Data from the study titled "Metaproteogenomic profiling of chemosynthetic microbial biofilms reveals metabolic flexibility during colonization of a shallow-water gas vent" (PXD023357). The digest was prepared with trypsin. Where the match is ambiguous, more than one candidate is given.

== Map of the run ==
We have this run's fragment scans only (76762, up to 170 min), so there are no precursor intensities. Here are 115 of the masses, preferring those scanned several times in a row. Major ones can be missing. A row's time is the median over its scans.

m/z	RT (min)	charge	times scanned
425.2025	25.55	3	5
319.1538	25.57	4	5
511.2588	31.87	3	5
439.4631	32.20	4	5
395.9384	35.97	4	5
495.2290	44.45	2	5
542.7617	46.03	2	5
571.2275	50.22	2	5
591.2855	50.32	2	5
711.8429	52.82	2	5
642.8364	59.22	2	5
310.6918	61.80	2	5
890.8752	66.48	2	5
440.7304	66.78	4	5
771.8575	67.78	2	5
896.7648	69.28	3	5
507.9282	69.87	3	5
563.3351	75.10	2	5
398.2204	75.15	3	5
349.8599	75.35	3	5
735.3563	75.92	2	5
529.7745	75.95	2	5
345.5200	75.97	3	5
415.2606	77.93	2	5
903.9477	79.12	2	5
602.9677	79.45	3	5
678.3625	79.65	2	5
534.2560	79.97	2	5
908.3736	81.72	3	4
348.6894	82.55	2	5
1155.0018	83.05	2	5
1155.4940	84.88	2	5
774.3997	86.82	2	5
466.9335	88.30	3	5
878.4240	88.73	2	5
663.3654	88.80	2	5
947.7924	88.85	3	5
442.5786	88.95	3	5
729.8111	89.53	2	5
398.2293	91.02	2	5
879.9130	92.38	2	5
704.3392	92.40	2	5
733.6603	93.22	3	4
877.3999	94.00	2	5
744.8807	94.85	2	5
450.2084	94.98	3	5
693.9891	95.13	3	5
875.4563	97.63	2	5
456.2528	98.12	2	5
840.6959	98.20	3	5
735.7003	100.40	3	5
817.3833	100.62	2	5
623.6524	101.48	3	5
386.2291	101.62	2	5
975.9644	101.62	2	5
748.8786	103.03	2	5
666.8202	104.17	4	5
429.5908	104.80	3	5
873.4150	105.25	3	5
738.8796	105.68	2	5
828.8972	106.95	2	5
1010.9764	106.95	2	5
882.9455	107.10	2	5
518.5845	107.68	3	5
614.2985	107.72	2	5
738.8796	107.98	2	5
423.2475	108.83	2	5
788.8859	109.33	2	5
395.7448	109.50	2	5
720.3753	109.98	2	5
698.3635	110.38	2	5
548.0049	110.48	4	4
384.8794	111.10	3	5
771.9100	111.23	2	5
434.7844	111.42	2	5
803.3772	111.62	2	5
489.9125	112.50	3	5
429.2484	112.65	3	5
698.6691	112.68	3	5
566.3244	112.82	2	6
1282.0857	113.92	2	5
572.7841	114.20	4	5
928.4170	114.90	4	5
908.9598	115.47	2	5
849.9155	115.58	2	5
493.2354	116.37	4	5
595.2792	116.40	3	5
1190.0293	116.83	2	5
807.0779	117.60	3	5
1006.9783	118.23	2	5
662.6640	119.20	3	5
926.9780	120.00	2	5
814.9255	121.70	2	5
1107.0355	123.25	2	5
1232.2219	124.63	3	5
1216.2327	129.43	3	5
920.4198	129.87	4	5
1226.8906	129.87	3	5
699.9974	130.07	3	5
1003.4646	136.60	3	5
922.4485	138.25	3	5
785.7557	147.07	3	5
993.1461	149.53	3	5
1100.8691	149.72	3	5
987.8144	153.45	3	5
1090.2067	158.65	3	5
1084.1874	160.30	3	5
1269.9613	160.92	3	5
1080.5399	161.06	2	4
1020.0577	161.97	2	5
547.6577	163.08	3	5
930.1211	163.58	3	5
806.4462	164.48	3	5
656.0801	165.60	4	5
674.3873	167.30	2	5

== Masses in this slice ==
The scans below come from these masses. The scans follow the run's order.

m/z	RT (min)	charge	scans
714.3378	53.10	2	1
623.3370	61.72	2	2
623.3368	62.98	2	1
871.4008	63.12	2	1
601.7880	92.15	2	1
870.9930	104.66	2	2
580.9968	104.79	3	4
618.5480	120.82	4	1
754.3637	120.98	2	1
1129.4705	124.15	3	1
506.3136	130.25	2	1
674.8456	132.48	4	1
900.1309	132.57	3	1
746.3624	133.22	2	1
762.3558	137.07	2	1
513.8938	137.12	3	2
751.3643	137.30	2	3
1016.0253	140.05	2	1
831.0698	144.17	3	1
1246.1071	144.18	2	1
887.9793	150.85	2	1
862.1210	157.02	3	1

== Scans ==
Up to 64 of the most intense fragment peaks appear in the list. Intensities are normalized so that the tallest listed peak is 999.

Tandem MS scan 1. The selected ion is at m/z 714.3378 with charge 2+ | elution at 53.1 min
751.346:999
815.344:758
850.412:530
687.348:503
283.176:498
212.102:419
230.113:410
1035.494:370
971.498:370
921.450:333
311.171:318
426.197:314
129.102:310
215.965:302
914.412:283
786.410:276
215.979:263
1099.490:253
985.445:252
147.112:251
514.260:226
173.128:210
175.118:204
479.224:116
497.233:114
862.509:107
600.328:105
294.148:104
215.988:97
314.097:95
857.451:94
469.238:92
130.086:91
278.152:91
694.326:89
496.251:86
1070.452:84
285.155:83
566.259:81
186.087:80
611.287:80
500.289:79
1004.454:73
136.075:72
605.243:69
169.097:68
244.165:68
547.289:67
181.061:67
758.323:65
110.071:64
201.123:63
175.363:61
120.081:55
Peak annotations: 147.11 = y1; 278.15 = y2; 611.29 = y5; 758.32 = y6; 815.34 = y7; 914.41 = y8; 985.45 = y9; 1099.49 = y10; 230.11 = b3; 514.26 = b6; 129.10 = y1-H2O; 130.09 = y1-NH3; 694.33 = y6-CH4SO; 751.35 = y7-CH4SO; 850.41 = y8-CH4SO; 921.45 = y9-CH4SO; 1035.49 = y10-CH4SO; 212.10 = b3-H2O; 311.17 = b4-H2O; 426.20 = b5-NH3; 496.25 = b6-H2O; 497.23 = b6-NH3; 285.16 = internal VNA
Peptide call: AGTVNAVGM(ox)GM(diox)LMK [fair]; AGTVNAVGM(ox)GMLM(diox)K [speculative]
Localization is not certain.

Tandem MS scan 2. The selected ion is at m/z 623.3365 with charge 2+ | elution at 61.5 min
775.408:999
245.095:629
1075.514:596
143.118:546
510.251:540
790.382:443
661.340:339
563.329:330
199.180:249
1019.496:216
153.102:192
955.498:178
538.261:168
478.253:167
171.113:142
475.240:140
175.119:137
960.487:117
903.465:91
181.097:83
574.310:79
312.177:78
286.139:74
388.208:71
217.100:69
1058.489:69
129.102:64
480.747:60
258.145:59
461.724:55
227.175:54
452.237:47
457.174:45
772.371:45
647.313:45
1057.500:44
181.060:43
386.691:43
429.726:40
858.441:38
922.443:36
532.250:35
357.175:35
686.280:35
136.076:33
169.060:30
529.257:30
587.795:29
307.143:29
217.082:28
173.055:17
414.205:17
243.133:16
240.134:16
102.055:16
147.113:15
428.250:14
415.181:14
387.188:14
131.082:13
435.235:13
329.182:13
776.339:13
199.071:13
Peak annotations: 147.11 = y1; 563.33 = y4; 775.41 = y6; 388.21 = y6^2; 922.44 = y7; 461.72 = y7^2; 1019.50 = y8; 510.25 = y8^2; 227.18 = b2; 129.10 = y1-H2O; 858.44 = y7-CH4SO; 429.73 = y7-CH4SO^2; 955.50 = y8-CH4SO; 478.25 = y8-CH4SO^2; 199.18 = a2; 457.17 = internal PM(ox)PD; 532.25 = internal PDYR; 776.34 = internal PM(ox)PDYR; 136.08 = immonium Y
Peptide call: IIPM(ox)PDYRPK [firm]

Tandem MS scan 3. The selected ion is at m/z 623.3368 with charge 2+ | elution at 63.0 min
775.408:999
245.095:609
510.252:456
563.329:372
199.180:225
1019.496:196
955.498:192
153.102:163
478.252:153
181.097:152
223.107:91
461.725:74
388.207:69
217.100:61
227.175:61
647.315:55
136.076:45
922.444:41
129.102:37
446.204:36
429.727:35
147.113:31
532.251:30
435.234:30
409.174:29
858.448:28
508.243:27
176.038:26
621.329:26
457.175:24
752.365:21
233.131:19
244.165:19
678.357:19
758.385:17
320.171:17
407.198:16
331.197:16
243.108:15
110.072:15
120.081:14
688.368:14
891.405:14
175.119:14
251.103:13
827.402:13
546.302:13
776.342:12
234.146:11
The same precursor as scan 2. The peaks in common include that scan's y1, y4, y6, y6^2, y7, y7^2, y8 and y8^2.
Peak annotations: 147.11 = y1; 244.17 = y2; 563.33 = y4; 678.36 = y5; 775.41 = y6; 388.21 = y6^2; 922.44 = y7; 461.73 = y7^2; 1019.50 = y8; 510.25 = y8^2; 227.18 = b2; 129.10 = y1-H2O; 546.30 = y4-NH3; 758.39 = y6-NH3; 858.45 = y7-CH4SO; 429.73 = y7-CH4SO^2; 955.50 = y8-CH4SO; 478.25 = y8-CH4SO^2; 199.18 = a2; 217.10 = internal PM(ox)-CO; 245.10 = internal PM(ox); 320.17 = internal YR; 457.18 = internal PM(ox)PD; 532.25 = internal PDYR; 776.34 = internal PM(ox)PDYR; 136.08 = immonium Y
Peptide call: IIPM(ox)PDYRPK [firm]

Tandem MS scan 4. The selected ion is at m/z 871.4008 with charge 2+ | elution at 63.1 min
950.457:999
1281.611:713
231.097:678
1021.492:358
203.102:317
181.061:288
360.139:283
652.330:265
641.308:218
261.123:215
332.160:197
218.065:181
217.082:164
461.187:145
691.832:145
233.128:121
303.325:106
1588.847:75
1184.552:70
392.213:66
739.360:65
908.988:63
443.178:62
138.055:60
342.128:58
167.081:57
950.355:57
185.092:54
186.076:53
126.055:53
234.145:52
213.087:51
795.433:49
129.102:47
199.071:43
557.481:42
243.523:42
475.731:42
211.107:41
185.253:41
Peak annotations: 234.15 = y2; 392.21 = y4; 652.33 = y6; 739.36 = y7; 950.46 = y9; 475.73 = y9^2; 1021.49 = y10; 1184.55 = y11; 1281.61 = y12; 641.31 = y12^2; 691.83 = y13^2; 231.10 = b2; 360.14 = b3; 461.19 = b4; 129.10 = y1-H2O; 213.09 = b2-H2O; 342.13 = b3-H2O; 443.18 = b4-H2O; 203.10 = a2; 167.08 = internal SP-H2O; 185.09 = internal SP; 233.13 = internal PY-CO; 261.12 = internal PY; 332.16 = internal PYA
Peptide call: TEETPYAPNSPYSASK [firm]

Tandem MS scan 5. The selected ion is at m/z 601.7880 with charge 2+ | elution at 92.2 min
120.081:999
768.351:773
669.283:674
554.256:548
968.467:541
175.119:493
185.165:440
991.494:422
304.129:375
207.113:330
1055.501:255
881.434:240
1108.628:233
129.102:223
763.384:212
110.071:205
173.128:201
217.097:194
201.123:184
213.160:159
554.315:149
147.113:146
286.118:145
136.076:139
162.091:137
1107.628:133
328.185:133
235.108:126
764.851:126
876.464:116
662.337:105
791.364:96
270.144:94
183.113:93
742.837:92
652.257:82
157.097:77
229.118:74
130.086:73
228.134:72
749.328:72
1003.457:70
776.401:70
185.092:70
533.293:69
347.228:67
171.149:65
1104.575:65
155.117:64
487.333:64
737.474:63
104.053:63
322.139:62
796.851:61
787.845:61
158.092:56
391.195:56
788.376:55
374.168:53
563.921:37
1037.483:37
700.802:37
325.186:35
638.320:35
Peak annotations: 175.12 = y1; 391.20 = y3; 554.26 = y4; 669.28 = y5; 768.35 = y6; 881.43 = y7; 968.47 = y8; 1055.50 = y9; 235.11 = b2; 322.14 = b3; 158.09 = y1-NH3; 374.17 = y3-NH3; 652.26 = y5-NH3; 1037.48 = y9-H2O; 217.10 = b2-H2O; 304.13 = b3-H2O; 207.11 = a2; 173.13 = internal SI-CO; 183.11 = internal SI-H2O; 185.17 = internal IV-CO; 201.12 = internal SI; 213.16 = internal IV; 328.19 = internal IVD; 120.08 = immonium F; 136.08 = immonium Y
Peptide call: FSSIVDYTDR [firm]

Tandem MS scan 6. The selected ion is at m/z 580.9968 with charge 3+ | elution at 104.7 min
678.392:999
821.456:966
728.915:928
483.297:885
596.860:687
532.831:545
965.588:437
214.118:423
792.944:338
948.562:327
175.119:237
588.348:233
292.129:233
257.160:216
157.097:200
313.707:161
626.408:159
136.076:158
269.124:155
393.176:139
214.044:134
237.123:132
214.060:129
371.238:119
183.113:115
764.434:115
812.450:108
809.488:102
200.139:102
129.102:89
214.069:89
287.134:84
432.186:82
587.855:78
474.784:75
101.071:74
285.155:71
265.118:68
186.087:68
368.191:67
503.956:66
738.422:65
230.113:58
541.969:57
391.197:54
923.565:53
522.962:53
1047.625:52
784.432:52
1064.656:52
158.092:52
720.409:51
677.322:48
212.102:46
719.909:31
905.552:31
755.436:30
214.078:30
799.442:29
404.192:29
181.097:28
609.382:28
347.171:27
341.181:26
Peak annotations: 175.12 = y1; 371.24 = y3; 626.41 = y5; 313.71 = y5^2; 965.59 = y8; 483.30 = y8^2; 1064.66 = y9; 532.83 = y9^2; 596.86 = y10^2; 678.39 = y11^2; 728.92 = y12^2; 764.43 = y13^2; 792.94 = y14^2; 821.46 = y15^2; 157.10 = b2; 214.12 = b3; 285.16 = b4; 677.32 = b7; 158.09 = y1-NH3; 257.16 = y2-NH3; 609.38 = y5-NH3; 738.42 = y6-NH3; 948.56 = y8-NH3; 474.78 = y8-NH3^2; 1047.63 = y9-NH3; 587.86 = y10-H2O^2; 588.35 = y10-NH3^2; 719.91 = y12-H2O^2; 720.41 = y12-NH3^2; 784.43 = y14-NH3^2; 812.45 = y15-H2O^2; 368.19 = b5-H2O; 129.10 = a2; 186.09 = internal GGA; 212.10 = internal GAT-H2O; 230.11 = internal GAT; 237.12 = internal TY-CO; 265.12 = internal TY; 287.13 = internal GGAT; 292.13 = internal YQ; 391.20 = internal YQV; 393.18 = internal TYQ; 101.07 = immonium Q; 136.08 = immonium Y
Peptide call: VGGATYQVPIEVRPVR [firm]

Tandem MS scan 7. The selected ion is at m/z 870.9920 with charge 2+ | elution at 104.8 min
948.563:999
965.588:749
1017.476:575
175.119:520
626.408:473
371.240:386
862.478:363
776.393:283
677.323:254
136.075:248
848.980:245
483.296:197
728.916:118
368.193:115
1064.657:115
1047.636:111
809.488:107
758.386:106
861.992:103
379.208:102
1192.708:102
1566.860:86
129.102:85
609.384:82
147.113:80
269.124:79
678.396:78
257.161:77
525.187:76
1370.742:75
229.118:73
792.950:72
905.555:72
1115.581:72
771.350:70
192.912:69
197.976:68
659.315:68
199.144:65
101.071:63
Same neutral mass as scan 6, in a different charge state and at about the same time. The peaks in common include that scan's y3, y5, y8, y8^2, y9, y11^2, y12^2 and y14^2.
Peak annotations: 175.12 = y1; 371.24 = y3; 626.41 = y5; 965.59 = y8; 483.30 = y8^2; 1064.66 = y9; 1192.71 = y10; 678.40 = y11^2; 728.92 = y12^2; 792.95 = y14^2; 677.32 = b7; 776.39 = b8; 1115.58 = b11; 1370.74 = b13; 1566.86 = b15; 257.16 = y2-NH3; 609.38 = y5-NH3; 948.56 = y8-NH3; 1047.64 = y9-NH3; 368.19 = b5-H2O; 659.32 = b7-H2O; 758.39 = b8-H2O; 129.10 = a2; 861.99 = prec-H2O^2; 862.48 = prec-NH3^2; 229.12 = internal EV; 101.07 = immonium Q; 136.08 = immonium Y
Peptide call: VGGATYQVPIEVRPVR [firm]

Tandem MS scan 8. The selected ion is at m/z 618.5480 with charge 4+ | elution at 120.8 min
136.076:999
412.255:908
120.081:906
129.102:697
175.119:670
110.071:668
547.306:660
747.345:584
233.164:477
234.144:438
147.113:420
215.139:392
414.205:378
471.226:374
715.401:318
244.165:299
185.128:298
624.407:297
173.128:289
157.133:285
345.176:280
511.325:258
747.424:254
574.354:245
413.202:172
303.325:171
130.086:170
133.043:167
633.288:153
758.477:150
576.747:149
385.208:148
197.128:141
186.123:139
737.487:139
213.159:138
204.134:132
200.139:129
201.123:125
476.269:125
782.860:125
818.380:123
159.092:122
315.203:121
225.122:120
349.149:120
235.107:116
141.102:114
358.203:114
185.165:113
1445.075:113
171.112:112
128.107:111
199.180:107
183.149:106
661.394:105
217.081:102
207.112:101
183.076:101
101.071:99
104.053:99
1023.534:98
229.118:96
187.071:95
Peak annotations: 147.11 = y1; 234.14 = y2; 476.27 = y4; 547.31 = y5; 747.42 = y7; 576.75 = b9^2; 633.29 = b10^2; 747.35 = b12^2; 782.86 = b13^2; 129.10 = y1-H2O; 130.09 = y1-NH3; 345.18 = y3-H2O; 225.12 = b2-H2O; 215.14 = a2; 104.05 = immonium M; 110.07 = immonium H; 133.04 = immonium C(cam); 159.09 = immonium W
Peptide call: LEWM(ox)HNTHSIIDAC(cam)SLAIESK [good]

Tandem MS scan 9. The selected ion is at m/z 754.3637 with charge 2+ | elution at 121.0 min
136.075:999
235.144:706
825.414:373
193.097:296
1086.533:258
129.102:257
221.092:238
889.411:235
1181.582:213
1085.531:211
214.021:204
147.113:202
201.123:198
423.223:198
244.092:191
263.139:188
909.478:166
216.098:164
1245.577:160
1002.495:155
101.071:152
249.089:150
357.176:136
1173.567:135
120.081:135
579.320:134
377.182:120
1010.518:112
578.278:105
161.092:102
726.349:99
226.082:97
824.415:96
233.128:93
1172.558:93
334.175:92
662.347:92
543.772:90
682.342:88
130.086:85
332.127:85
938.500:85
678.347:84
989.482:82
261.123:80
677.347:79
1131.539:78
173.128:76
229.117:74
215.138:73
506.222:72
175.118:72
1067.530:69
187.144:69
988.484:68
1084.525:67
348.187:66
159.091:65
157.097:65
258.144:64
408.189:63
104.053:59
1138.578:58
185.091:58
Peak annotations: 147.11 = y1; 423.22 = y3; 726.35 = y6; 889.41 = y7; 1002.50 = y8; 1131.54 = y9; 1245.58 = y10; 263.14 = b2; 377.18 = b3; 506.22 = b4; 129.10 = y1-H2O; 130.09 = y1-NH3; 258.14 = y2-H2O; 662.35 = y6-CH4SO; 825.41 = y7-CH4SO; 938.50 = y8-CH4SO; 1181.58 = y10-CH4SO; 235.14 = a2; 357.18 = internal NEL; 104.05 = immonium M; 120.08 = immonium F; 136.08 = immonium Y
Peptide call: YVNELYM(ox)GVFEK [firm]
Probable co-eluting peptide: GYLSPYFVTNTDK [z=2] - 221.09 = b2; 334.18 = b3; 578.28 = y5; 677.35 = y6; 824.42 = y7; 1084.53 = y9

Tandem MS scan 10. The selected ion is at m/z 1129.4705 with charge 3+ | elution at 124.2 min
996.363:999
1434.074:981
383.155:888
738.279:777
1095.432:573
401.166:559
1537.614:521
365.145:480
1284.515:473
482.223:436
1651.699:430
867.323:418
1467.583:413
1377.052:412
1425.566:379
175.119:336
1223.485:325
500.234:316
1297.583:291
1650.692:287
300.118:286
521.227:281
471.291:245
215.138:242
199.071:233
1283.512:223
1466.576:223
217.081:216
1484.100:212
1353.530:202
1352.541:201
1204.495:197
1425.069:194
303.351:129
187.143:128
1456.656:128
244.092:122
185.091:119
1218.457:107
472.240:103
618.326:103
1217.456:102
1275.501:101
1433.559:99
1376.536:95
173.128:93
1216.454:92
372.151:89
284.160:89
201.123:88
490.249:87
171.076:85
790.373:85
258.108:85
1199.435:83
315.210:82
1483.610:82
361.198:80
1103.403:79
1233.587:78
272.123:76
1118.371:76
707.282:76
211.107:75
Peak annotations: 175.12 = y1; 361.20 = y2; 521.23 = y3; 738.28 = y5; 867.32 = y6; 996.36 = y7; 1095.43 = y8; 1223.49 = y9; 1352.54 = y10; 1466.58 = y11; 1537.61 = y12; 1650.69 = y13; 1283.51 = y20^2; 1433.56 = y22^2; 217.08 = b2; 1425.07 = y22-NH3^2; 199.07 = b2-H2O; 300.12 = b3-H2O; 401.17 = b4-H2O; 500.23 = b5-H2O; 173.13 = internal TV-CO; 201.12 = internal TV; 244.09 = internal NE; 258.11 = internal EQ; 372.15 = internal NEQ; 1425.57 = y22-NH3^2 13C; 1467.58 = y11 13C; 1651.70 = y13 13C
Peptide call: ESTTVNWC(cam)EEC(cam)HTVLANEQVEEGC(cam)C(cam)WR with an M+3 precursor [good]

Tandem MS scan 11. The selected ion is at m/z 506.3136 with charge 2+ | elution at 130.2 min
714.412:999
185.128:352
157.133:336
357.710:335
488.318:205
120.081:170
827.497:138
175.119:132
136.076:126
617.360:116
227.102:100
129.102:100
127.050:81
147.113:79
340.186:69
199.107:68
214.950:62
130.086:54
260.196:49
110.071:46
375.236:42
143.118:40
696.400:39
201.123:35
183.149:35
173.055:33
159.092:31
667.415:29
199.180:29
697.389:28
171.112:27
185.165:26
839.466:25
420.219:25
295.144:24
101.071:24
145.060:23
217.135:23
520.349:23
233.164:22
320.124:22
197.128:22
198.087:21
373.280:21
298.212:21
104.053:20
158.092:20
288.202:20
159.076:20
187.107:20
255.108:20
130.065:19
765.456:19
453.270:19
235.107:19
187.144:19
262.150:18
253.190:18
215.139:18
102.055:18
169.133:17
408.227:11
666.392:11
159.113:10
Peak annotations: 175.12 = y1; 262.15 = y2; 375.24 = y3; 488.32 = y4; 617.36 = y5; 714.41 = y6; 357.71 = y6^2; 827.50 = y7; 185.13 = b2; 298.21 = b3; 158.09 = y1-NH3; 696.40 = y6-H2O; 697.39 = y6-NH3; 157.13 = a2; 199.11 = internal PE-CO; 201.12 = internal IS; 227.10 = internal PE; 340.19 = internal IPE; 453.27 = internal IIPE; 102.06 = immonium E
Peptide call: AIIPELISR [firm]

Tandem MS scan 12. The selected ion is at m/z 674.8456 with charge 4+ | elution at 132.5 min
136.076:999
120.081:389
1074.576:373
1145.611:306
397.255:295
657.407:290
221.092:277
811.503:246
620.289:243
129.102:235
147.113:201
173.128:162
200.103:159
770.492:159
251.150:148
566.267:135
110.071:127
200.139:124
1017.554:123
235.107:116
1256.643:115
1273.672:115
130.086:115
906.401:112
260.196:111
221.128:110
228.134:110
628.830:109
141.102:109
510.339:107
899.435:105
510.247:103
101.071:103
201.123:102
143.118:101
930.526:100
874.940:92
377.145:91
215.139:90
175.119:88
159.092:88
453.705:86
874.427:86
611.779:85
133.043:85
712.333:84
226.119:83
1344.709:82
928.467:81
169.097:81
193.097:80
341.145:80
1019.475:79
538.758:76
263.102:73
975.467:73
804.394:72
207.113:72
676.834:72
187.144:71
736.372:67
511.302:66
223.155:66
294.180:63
Peak annotations: 147.11 = y1; 260.20 = y2; 397.26 = y3; 510.34 = y4; 657.41 = y5; 770.49 = y6; 930.53 = y7; 1017.55 = y8; 1074.58 = y9; 1145.61 = y10; 1273.67 = y11; 1344.71 = y12; 221.09 = b2; 899.44 = b8; 620.29 = b11^2; 676.83 = b12^2; 129.10 = y1-H2O; 130.09 = y1-NH3; 1256.64 = y11-NH3; 628.83 = y11-NH3^2; 611.78 = b11-NH3^2; 193.10 = a2; 173.13 = internal TV-CO; 187.14 = internal IT-CO; 200.10 = internal AQ; 201.12 = internal TV; 215.14 = internal IT; 223.16 = internal IH-CO; 251.15 = internal IH; 341.15 = internal PN(deam)Q; 511.30 = internal IFIH; 101.07 = immonium Q; 110.07 = immonium H; 120.08 = immonium F; 133.04 = immonium C(cam); 136.08 = immonium Y
Peptide call: YGITVNHNPN(deam)QIAQAGSC(cam)IFIHIK [tentative]; YGITVNHN(deam)PNQIAQAGSC(cam)IFIHIK [speculative]; YGITVN(deam)HNPNQIAQAGSC(cam)IFIHIK [speculative]; YGITVNHNPNQ(deam)IAQAGSC(cam)IFIHIK [speculative]

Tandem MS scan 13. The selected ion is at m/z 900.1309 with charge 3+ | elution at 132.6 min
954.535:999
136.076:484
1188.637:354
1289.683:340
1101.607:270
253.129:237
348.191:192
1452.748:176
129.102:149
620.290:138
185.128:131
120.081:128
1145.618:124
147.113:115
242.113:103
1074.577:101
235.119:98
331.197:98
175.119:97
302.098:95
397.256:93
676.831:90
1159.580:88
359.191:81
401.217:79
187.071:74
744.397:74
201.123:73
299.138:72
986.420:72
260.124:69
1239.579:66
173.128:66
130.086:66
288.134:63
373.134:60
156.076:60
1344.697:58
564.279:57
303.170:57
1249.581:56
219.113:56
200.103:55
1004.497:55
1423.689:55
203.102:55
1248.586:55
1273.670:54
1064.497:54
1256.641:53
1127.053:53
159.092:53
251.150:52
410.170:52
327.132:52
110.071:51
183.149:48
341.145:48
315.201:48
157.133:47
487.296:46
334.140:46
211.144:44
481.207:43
Peak annotations: 147.11 = y1; 397.26 = y3; 1074.58 = y9; 1145.62 = y10; 1273.67 = y11; 1344.70 = y12; 1239.58 = b11; 620.29 = b11^2; 676.83 = b12^2; 1423.69 = b13; 129.10 = y1-H2O; 130.09 = y1-NH3; 1256.64 = y11-NH3; 110.07 = immonium H; 120.08 = immonium F; 136.08 = immonium Y
Peptide call: YGITVN(deam)HNPNQIAQAGSC(cam)IFIHIK with an M+2 precursor [tentative]; YGITVNHN(deam)PNQIAQAGSC(cam)IFIHIK with an M+2 precursor [speculative]; YGITVNHNPN(deam)QIAQAGSC(cam)IFIHIK with an M+2 precursor [speculative]; YGITVNHNPNQ(deam)IAQAGSC(cam)IFIHIK with an M+2 precursor [speculative]

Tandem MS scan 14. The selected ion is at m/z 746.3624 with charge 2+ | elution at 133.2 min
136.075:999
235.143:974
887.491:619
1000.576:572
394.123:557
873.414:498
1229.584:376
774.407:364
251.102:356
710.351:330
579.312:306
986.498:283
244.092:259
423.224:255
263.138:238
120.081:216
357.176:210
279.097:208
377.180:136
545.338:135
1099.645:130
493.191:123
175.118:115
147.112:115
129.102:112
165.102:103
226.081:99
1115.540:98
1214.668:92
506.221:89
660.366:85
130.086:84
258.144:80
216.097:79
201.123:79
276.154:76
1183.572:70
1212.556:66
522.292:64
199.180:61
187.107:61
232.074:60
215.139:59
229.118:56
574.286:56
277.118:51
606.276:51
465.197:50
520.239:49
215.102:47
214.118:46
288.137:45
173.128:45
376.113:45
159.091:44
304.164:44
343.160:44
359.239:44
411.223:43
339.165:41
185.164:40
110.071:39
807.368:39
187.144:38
Against scan 9, the neutral mass is about 16.00 Da lighter. The peaks in common include that scan's b2, b3, b4, y1 and y3. Moved by the same mass: that scan's y6 to 710.35, y7 to 873.41, y8 to 986.50, y9 to 1115.54, y10 to 1229.58.
Peak annotations: 147.11 = y1; 276.15 = y2; 423.22 = y3; 522.29 = y4; 579.31 = y5; 710.35 = y6; 873.41 = y7; 986.50 = y8; 1115.54 = y9; 1229.58 = y10; 263.14 = b2; 377.18 = b3; 506.22 = b4; 129.10 = y1-H2O; 130.09 = y1-NH3; 258.14 = y2-H2O; 1212.56 = y10-NH3; 235.14 = a2; 214.12 = internal VN; 216.10 = internal NE-CO; 226.08 = internal NE-H2O; 244.09 = internal NE; 277.12 = internal FE; 288.14 = internal MGV; 304.16 = internal GVF; 339.17 = internal NEL-H2O; 343.16 = internal VNE; 357.18 = internal NEL; 520.24 = internal NELY; 120.08 = immonium F; 136.08 = immonium Y
Peptide call: YVNELYMGVFEK [firm]

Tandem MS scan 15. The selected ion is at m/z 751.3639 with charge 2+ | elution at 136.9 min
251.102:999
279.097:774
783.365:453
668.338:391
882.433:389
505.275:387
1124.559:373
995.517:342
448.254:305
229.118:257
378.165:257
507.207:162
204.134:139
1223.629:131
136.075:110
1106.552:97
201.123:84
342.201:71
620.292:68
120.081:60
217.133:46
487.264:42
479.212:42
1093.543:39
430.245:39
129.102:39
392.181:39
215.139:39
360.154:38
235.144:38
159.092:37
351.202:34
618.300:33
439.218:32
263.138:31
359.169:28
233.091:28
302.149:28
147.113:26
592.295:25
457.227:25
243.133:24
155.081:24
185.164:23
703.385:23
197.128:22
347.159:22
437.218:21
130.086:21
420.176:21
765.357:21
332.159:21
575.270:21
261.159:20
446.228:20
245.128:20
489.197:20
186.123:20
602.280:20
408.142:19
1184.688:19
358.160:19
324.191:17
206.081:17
Peak annotations: 147.11 = y1; 204.13 = y2; 351.20 = y3; 448.25 = y4; 505.28 = y5; 668.34 = y6; 783.37 = y7; 882.43 = y8; 995.52 = y9; 1124.56 = y10; 1223.63 = y11; 279.10 = b2; 378.17 = b3; 507.21 = b4; 620.29 = b5; 129.10 = y1-H2O; 130.09 = y1-NH3; 186.12 = y2-H2O; 430.25 = y4-H2O; 765.36 = y7-H2O; 1106.55 = y10-H2O; 360.15 = b3-H2O; 489.20 = b4-H2O; 602.28 = b5-H2O; 251.10 = a2; 479.21 = a4; 592.30 = a5; 155.08 = internal GP; 201.12 = internal VE-CO; 215.14 = internal EL-CO; 217.13 = internal PF-CO; 229.12 = internal VE; 235.14 = internal YV-CO; 243.13 = internal EL; 245.13 = internal PF; 263.14 = internal YV; 302.15 = internal GPF; 324.19 = internal VEL-H2O; 342.20 = internal VEL; 359.17 = internal GPFG; 392.18 = internal YVE; 457.23 = internal ELVD; 120.08 = immonium F; 136.08 = immonium Y
Peptide call: DYVELVDYGPFGK [firm]

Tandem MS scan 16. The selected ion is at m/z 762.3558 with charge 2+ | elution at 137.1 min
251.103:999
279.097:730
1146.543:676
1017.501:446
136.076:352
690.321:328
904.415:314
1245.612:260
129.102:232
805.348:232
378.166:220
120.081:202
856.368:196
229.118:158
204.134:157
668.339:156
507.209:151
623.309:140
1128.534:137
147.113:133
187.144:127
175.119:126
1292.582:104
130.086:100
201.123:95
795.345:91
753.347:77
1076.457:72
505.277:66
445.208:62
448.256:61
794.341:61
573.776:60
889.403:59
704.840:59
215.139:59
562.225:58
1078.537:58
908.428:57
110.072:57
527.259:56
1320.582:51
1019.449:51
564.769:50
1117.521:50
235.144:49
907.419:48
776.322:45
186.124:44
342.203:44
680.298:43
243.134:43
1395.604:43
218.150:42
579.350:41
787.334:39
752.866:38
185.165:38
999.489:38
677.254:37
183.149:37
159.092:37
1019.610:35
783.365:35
Relative to scan 15, the neutral mass is about 21.98 Da heavier. Recurring here: scan 15's b2, b3, b4, y1, y2, y4, y5 and y6. Moved by the same mass: scan 15's y7 to 805.35, y8 to 904.42, y9 to 1017.50, y10 to 1146.54, y11 to 1245.61.
Peak annotations: 147.11 = y1; 204.13 = y2; 448.26 = y4; 505.28 = y5; 668.34 = y6; 805.35 = y7; 904.42 = y8; 1017.50 = y9; 1146.54 = y10; 573.78 = y10^2; 1245.61 = y11; 623.31 = y11^2; 704.84 = y12^2; 279.10 = b2; 378.17 = b3; 507.21 = b4; 856.37 = b7; 1076.46 = b9; 1320.58 = b11; 129.10 = y1-H2O; 130.09 = y1-NH3; 186.12 = y2-H2O; 787.33 = y7-H2O; 999.49 = y9-H2O; 1128.53 = y10-H2O; 564.77 = y10-H2O^2; 251.10 = a2; 1292.58 = a11; 753.35 = prec-H2O^2; 201.12 = internal VE-CO; 215.14 = internal EL-CO; 229.12 = internal VE; 243.13 = internal EL; 342.20 = internal VEL; 120.08 = immonium F; 136.08 = immonium Y
Peptide call: DYVELVDYGPFGK with a sodium ion in place of a proton (+21.982 Da) (unlocalised) [good]

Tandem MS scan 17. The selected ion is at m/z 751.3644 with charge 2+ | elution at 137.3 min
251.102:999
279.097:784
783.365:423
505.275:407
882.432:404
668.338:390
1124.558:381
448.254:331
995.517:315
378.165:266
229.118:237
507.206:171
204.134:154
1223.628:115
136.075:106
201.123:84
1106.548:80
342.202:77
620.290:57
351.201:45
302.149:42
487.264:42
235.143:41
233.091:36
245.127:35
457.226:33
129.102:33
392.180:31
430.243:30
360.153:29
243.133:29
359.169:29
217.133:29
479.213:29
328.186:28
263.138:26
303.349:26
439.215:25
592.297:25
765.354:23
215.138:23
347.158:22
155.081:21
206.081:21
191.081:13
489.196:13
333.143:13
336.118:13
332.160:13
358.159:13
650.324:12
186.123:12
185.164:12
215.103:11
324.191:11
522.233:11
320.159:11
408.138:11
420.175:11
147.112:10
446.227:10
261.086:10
Same precursor as scan 15 and at about the same time. Recurring here: that scan's y4, y5, y6, y7, y8, y9, y10 and y11.
Peak annotations: 147.11 = y1; 204.13 = y2; 351.20 = y3; 448.25 = y4; 505.28 = y5; 668.34 = y6; 783.37 = y7; 882.43 = y8; 995.52 = y9; 1124.56 = y10; 1223.63 = y11; 279.10 = b2; 378.17 = b3; 507.21 = b4; 620.29 = b5; 129.10 = y1-H2O; 186.12 = y2-H2O; 430.24 = y4-H2O; 765.35 = y7-H2O; 1106.55 = y10-H2O; 261.09 = b2-H2O; 360.15 = b3-H2O; 489.20 = b4-H2O; 251.10 = a2; 479.21 = a4; 592.30 = a5; 155.08 = internal GP; 201.12 = internal VE-CO; 215.10 = internal VD; 215.14 = internal EL-CO; 217.13 = internal PF-CO; 229.12 = internal VE; 235.14 = internal YV-CO; 243.13 = internal EL; 245.13 = internal PF; 263.14 = internal YV; 302.15 = internal GPF; 324.19 = internal VEL-H2O; 328.19 = internal LVD; 336.12 = internal DYG; 342.20 = internal VEL; 359.17 = internal GPFG; 392.18 = internal YVE; 457.23 = internal ELVD; 136.08 = immonium Y
Peptide call: DYVELVDYGPFGK [firm]

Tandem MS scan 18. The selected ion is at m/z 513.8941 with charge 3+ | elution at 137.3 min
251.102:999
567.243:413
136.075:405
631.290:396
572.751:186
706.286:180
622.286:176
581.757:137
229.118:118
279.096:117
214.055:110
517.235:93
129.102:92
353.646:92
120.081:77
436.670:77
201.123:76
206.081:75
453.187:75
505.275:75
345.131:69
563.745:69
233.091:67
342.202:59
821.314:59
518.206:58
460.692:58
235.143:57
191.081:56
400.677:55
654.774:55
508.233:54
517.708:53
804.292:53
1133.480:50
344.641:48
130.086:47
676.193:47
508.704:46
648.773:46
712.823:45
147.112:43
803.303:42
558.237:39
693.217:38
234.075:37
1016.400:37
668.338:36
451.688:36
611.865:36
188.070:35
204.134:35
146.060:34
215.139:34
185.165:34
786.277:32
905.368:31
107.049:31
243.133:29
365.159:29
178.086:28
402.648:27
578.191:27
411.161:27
Relative to scan 17, this peptide measures about 37.95 Da heavier. The peaks in common include scan 17's b2, y1, y2, y5 and y6. Moved by the same mass: scan 17's y7 to 821.31.
Peak annotations: 147.11 = y1; 204.13 = y2; 505.28 = y5; 668.34 = y6; 821.31 = y7; 411.16 = y7^2; 460.69 = y8^2; 517.24 = y9^2; 581.76 = y10^2; 631.29 = y11^2; 712.82 = y12^2; 279.10 = b2; 129.10 = y1-H2O; 130.09 = y1-NH3; 803.30 = y7-H2O; 804.29 = y7-NH3; 402.65 = y7-NH3^2; 451.69 = y8-H2O^2; 508.23 = y9-H2O^2; 572.75 = y10-H2O^2; 622.29 = y11-H2O^2; 251.10 = a2; 201.12 = internal VE-CO; 215.14 = internal EL-CO; 229.12 = internal VE; 243.13 = internal EL; 342.20 = internal VEL; 120.08 = immonium F; 136.08 = immonium Y
Peptide call: DYVELVDYGPFGK with a calcium ion in place of two protons (+37.947 Da) (unlocalised) [good]

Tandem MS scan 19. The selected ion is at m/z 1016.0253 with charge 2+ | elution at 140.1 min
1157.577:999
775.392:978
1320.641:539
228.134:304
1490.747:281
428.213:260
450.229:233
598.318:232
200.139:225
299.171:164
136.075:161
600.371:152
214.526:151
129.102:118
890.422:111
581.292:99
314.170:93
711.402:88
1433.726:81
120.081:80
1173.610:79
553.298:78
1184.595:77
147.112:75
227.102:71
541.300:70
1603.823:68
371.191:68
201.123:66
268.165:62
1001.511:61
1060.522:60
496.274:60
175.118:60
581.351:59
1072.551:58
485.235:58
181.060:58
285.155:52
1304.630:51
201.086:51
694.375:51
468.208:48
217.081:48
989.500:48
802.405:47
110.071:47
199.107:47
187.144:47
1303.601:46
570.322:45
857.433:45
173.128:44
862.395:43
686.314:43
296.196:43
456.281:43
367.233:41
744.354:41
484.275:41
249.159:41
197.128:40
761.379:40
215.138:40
Peak annotations: 175.12 = y1; 450.23 = y4; 775.39 = y7; 890.42 = y8; 1060.52 = y10; 1157.58 = y11; 1320.64 = y12; 1433.73 = y13; 1490.75 = y14; 1603.82 = y15; 228.13 = b2; 299.17 = b3; 428.21 = b4; 541.30 = b5; 598.32 = b6; 711.40 = b7; 1303.60 = y12-NH3; 581.29 = b6-NH3; 694.38 = b7-NH3; 857.43 = b8-NH3; 200.14 = a2; 570.32 = a6; 201.09 = internal AE; 268.17 = internal PAV; 314.17 = internal IAE; 371.19 = internal AELG; 136.08 = immonium Y
Peptide call: NIAELGIYPAVDPLDSTSR [firm]

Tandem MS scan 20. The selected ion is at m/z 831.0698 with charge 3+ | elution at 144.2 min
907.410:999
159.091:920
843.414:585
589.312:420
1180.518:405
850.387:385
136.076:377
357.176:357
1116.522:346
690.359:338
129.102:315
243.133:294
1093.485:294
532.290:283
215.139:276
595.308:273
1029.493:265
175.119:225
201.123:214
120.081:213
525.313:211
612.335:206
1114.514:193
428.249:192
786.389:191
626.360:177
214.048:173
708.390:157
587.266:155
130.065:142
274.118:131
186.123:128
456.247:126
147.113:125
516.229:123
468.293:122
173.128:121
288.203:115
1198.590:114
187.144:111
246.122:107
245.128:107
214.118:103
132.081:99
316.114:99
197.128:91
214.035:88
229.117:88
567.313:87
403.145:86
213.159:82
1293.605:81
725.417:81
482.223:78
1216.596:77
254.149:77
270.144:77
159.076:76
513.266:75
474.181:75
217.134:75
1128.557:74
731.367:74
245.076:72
Peak annotations: 175.12 = y1; 288.20 = y2; 532.29 = y4; 589.31 = y5; 690.36 = y6; 850.39 = y7; 907.41 = y8; 1093.49 = y9; 1180.52 = y10; 1293.61 = y11; 243.13 = b2; 357.18 = b3; 456.25 = b4; 513.27 = b5; 612.34 = b6; 725.42 = b7; 1198.59 = b12; 468.29 = y4-CH4SO; 525.31 = y5-CH4SO; 626.36 = y6-CH4SO; 786.39 = y7-CH4SO; 843.41 = y8-CH4SO; 1029.49 = y9-CH4SO; 1116.52 = y21-NH3^2; 595.31 = b6-NH3; 708.39 = b7-NH3; 215.14 = a2; 428.25 = a4; 159.08 = internal SA; 173.13 = internal LS-CO; 186.12 = internal NV-CO; 201.12 = internal LS; 213.16 = internal VL; 214.12 = internal NV; 245.08 = internal ED; 246.12 = internal SW-CO; 274.12 = internal SW; 316.11 = internal AED; 403.15 = internal SAED; 159.09 = immonium W
Peptide call: LENVGVLSAEDALSWGC(cam)TGPM(ox)LR [firm]

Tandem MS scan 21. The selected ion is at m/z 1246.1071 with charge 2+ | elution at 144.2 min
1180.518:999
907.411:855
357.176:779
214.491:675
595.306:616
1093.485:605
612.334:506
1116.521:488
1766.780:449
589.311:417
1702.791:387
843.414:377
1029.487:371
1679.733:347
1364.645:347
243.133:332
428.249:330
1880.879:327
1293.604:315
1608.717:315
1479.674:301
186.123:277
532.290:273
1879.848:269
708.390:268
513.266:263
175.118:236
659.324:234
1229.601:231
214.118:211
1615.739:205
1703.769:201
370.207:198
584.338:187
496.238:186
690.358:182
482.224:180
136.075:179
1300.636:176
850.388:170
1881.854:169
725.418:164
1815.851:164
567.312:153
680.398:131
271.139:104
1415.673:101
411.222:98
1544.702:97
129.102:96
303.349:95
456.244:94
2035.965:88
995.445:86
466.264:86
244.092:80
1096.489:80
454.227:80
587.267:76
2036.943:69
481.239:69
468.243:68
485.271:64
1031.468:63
The same neutral mass as scan 20, at another charge and at about the same time. Recurring here: scan 20's y4, y5, y6, y7, y8, y9, y10 and y11.
Peak annotations: 175.12 = y1; 532.29 = y4; 589.31 = y5; 690.36 = y6; 850.39 = y7; 907.41 = y8; 1093.49 = y9; 1180.52 = y10; 1293.60 = y11; 1364.65 = y12; 1479.67 = y13; 1608.72 = y14; 1679.73 = y15; 1766.78 = y16; 1879.85 = y17; 2035.97 = y19; 243.13 = b2; 357.18 = b3; 456.24 = b4; 513.27 = b5; 612.33 = b6; 725.42 = b7; 843.41 = y8-CH4SO; 1029.49 = y9-CH4SO; 1229.60 = y11-CH4SO; 1300.64 = y12-CH4SO; 1415.67 = y13-CH4SO; 1615.74 = y15-CH4SO; 1702.79 = y16-CH4SO; 1116.52 = y21-NH3^2; 496.24 = b5-NH3; 595.31 = b6-NH3; 708.39 = b7-NH3; 428.25 = a4; 485.27 = a5; 584.34 = a6; 186.12 = internal NV-CO; 214.12 = internal NV; 244.09 = internal EN; 271.14 = internal NVG; 370.21 = internal NVGV
Peptide call: LENVGVLSAEDALSWGC(cam)TGPM(ox)LR [firm]

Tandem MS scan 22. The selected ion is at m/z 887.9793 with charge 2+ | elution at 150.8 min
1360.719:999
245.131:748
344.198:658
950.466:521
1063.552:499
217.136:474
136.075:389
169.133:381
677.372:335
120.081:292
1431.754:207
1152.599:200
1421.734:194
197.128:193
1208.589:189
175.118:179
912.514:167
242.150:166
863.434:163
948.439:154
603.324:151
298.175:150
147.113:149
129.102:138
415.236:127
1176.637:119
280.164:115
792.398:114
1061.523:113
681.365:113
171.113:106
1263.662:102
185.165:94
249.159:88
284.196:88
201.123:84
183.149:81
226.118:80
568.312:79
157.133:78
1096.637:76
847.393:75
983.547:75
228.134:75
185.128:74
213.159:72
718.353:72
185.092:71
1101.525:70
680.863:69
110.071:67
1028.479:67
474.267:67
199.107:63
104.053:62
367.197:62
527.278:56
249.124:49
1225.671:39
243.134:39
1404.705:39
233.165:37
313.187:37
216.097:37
Peak annotations: 175.12 = y1; 677.37 = y6; 792.40 = y7; 863.43 = y8; 950.47 = y9; 1063.55 = y10; 1176.64 = y11; 1263.66 = y12; 1360.72 = y13; 680.86 = y13^2; 1431.75 = y14; 245.13 = b2; 344.20 = b3; 415.24 = b4; 912.51 = b9; 983.55 = b10; 217.14 = a2; 157.13 = internal LA-CO; 171.11 = internal VA; 185.09 = internal PS; 185.13 = internal LA; 185.17 = internal LV-CO; 201.12 = internal SI; 213.16 = internal LV; 228.13 = internal NL; 280.16 = internal PSI-H2O; 284.20 = internal LVA; 298.18 = internal PSI; 104.05 = immonium M; 120.08 = immonium F; 681.37 = y13^2 13C
Peptide call: MLVAPSILSADFGNLAR [firm]

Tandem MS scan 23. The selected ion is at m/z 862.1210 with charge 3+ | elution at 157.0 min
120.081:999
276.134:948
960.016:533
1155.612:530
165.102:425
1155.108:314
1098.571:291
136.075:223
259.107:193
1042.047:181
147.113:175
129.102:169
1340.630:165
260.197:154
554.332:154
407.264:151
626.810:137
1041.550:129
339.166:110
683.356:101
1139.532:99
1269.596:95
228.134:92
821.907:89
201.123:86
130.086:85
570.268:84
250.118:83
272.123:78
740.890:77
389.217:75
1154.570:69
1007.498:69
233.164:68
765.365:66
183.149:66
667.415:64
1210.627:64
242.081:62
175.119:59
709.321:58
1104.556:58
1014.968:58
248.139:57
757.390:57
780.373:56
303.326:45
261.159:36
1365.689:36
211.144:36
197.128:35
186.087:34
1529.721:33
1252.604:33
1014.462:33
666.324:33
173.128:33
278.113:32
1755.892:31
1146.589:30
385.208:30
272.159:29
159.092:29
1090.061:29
Peak annotations: no assignments
Peptide call: unassigned

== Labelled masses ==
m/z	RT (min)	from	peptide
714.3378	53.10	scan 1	AGTVNAVGM(ox)GM(diox)LMK (site uncertain)
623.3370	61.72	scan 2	IIPM(ox)PDYRPK
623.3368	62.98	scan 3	IIPM(ox)PDYRPK
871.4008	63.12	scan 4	TEETPYAPNSPYSASK
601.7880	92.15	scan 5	FSSIVDYTDR
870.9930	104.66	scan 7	VGGATYQVPIEVRPVR
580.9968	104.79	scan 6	VGGATYQVPIEVRPVR
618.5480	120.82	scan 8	LEWM(ox)HNTHSIIDAC(cam)SLAIESK
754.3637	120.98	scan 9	YVNELYM(ox)GVFEK
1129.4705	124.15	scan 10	ESTTVNWC(cam)EEC(cam)HTVLANEQVEEGC(cam)C(cam)WR with an M+3 precursor
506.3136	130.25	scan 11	AIIPELISR
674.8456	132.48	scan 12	YGITVNHNPN(deam)QIAQAGSC(cam)IFIHIK (uncertain)
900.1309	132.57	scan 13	YGITVN(deam)HNPNQIAQAGSC(cam)IFIHIK with an M+2 precursor (uncertain)
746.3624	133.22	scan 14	YVNELYMGVFEK
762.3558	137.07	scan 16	DYVELVDYGPFGK and a sodium ion in place of a proton (+21.982 Da), position not fixed by the fragments
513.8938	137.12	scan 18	DYVELVDYGPFGK with a calcium ion in place of two protons (+37.947 Da) (unlocalised)
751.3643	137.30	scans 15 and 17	DYVELVDYGPFGK
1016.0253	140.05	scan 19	NIAELGIYPAVDPLDSTSR
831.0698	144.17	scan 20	LENVGVLSAEDALSWGC(cam)TGPM(ox)LR
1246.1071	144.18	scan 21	LENVGVLSAEDALSWGC(cam)TGPM(ox)LR
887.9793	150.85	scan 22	MLVAPSILSADFGNLAR
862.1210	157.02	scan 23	no label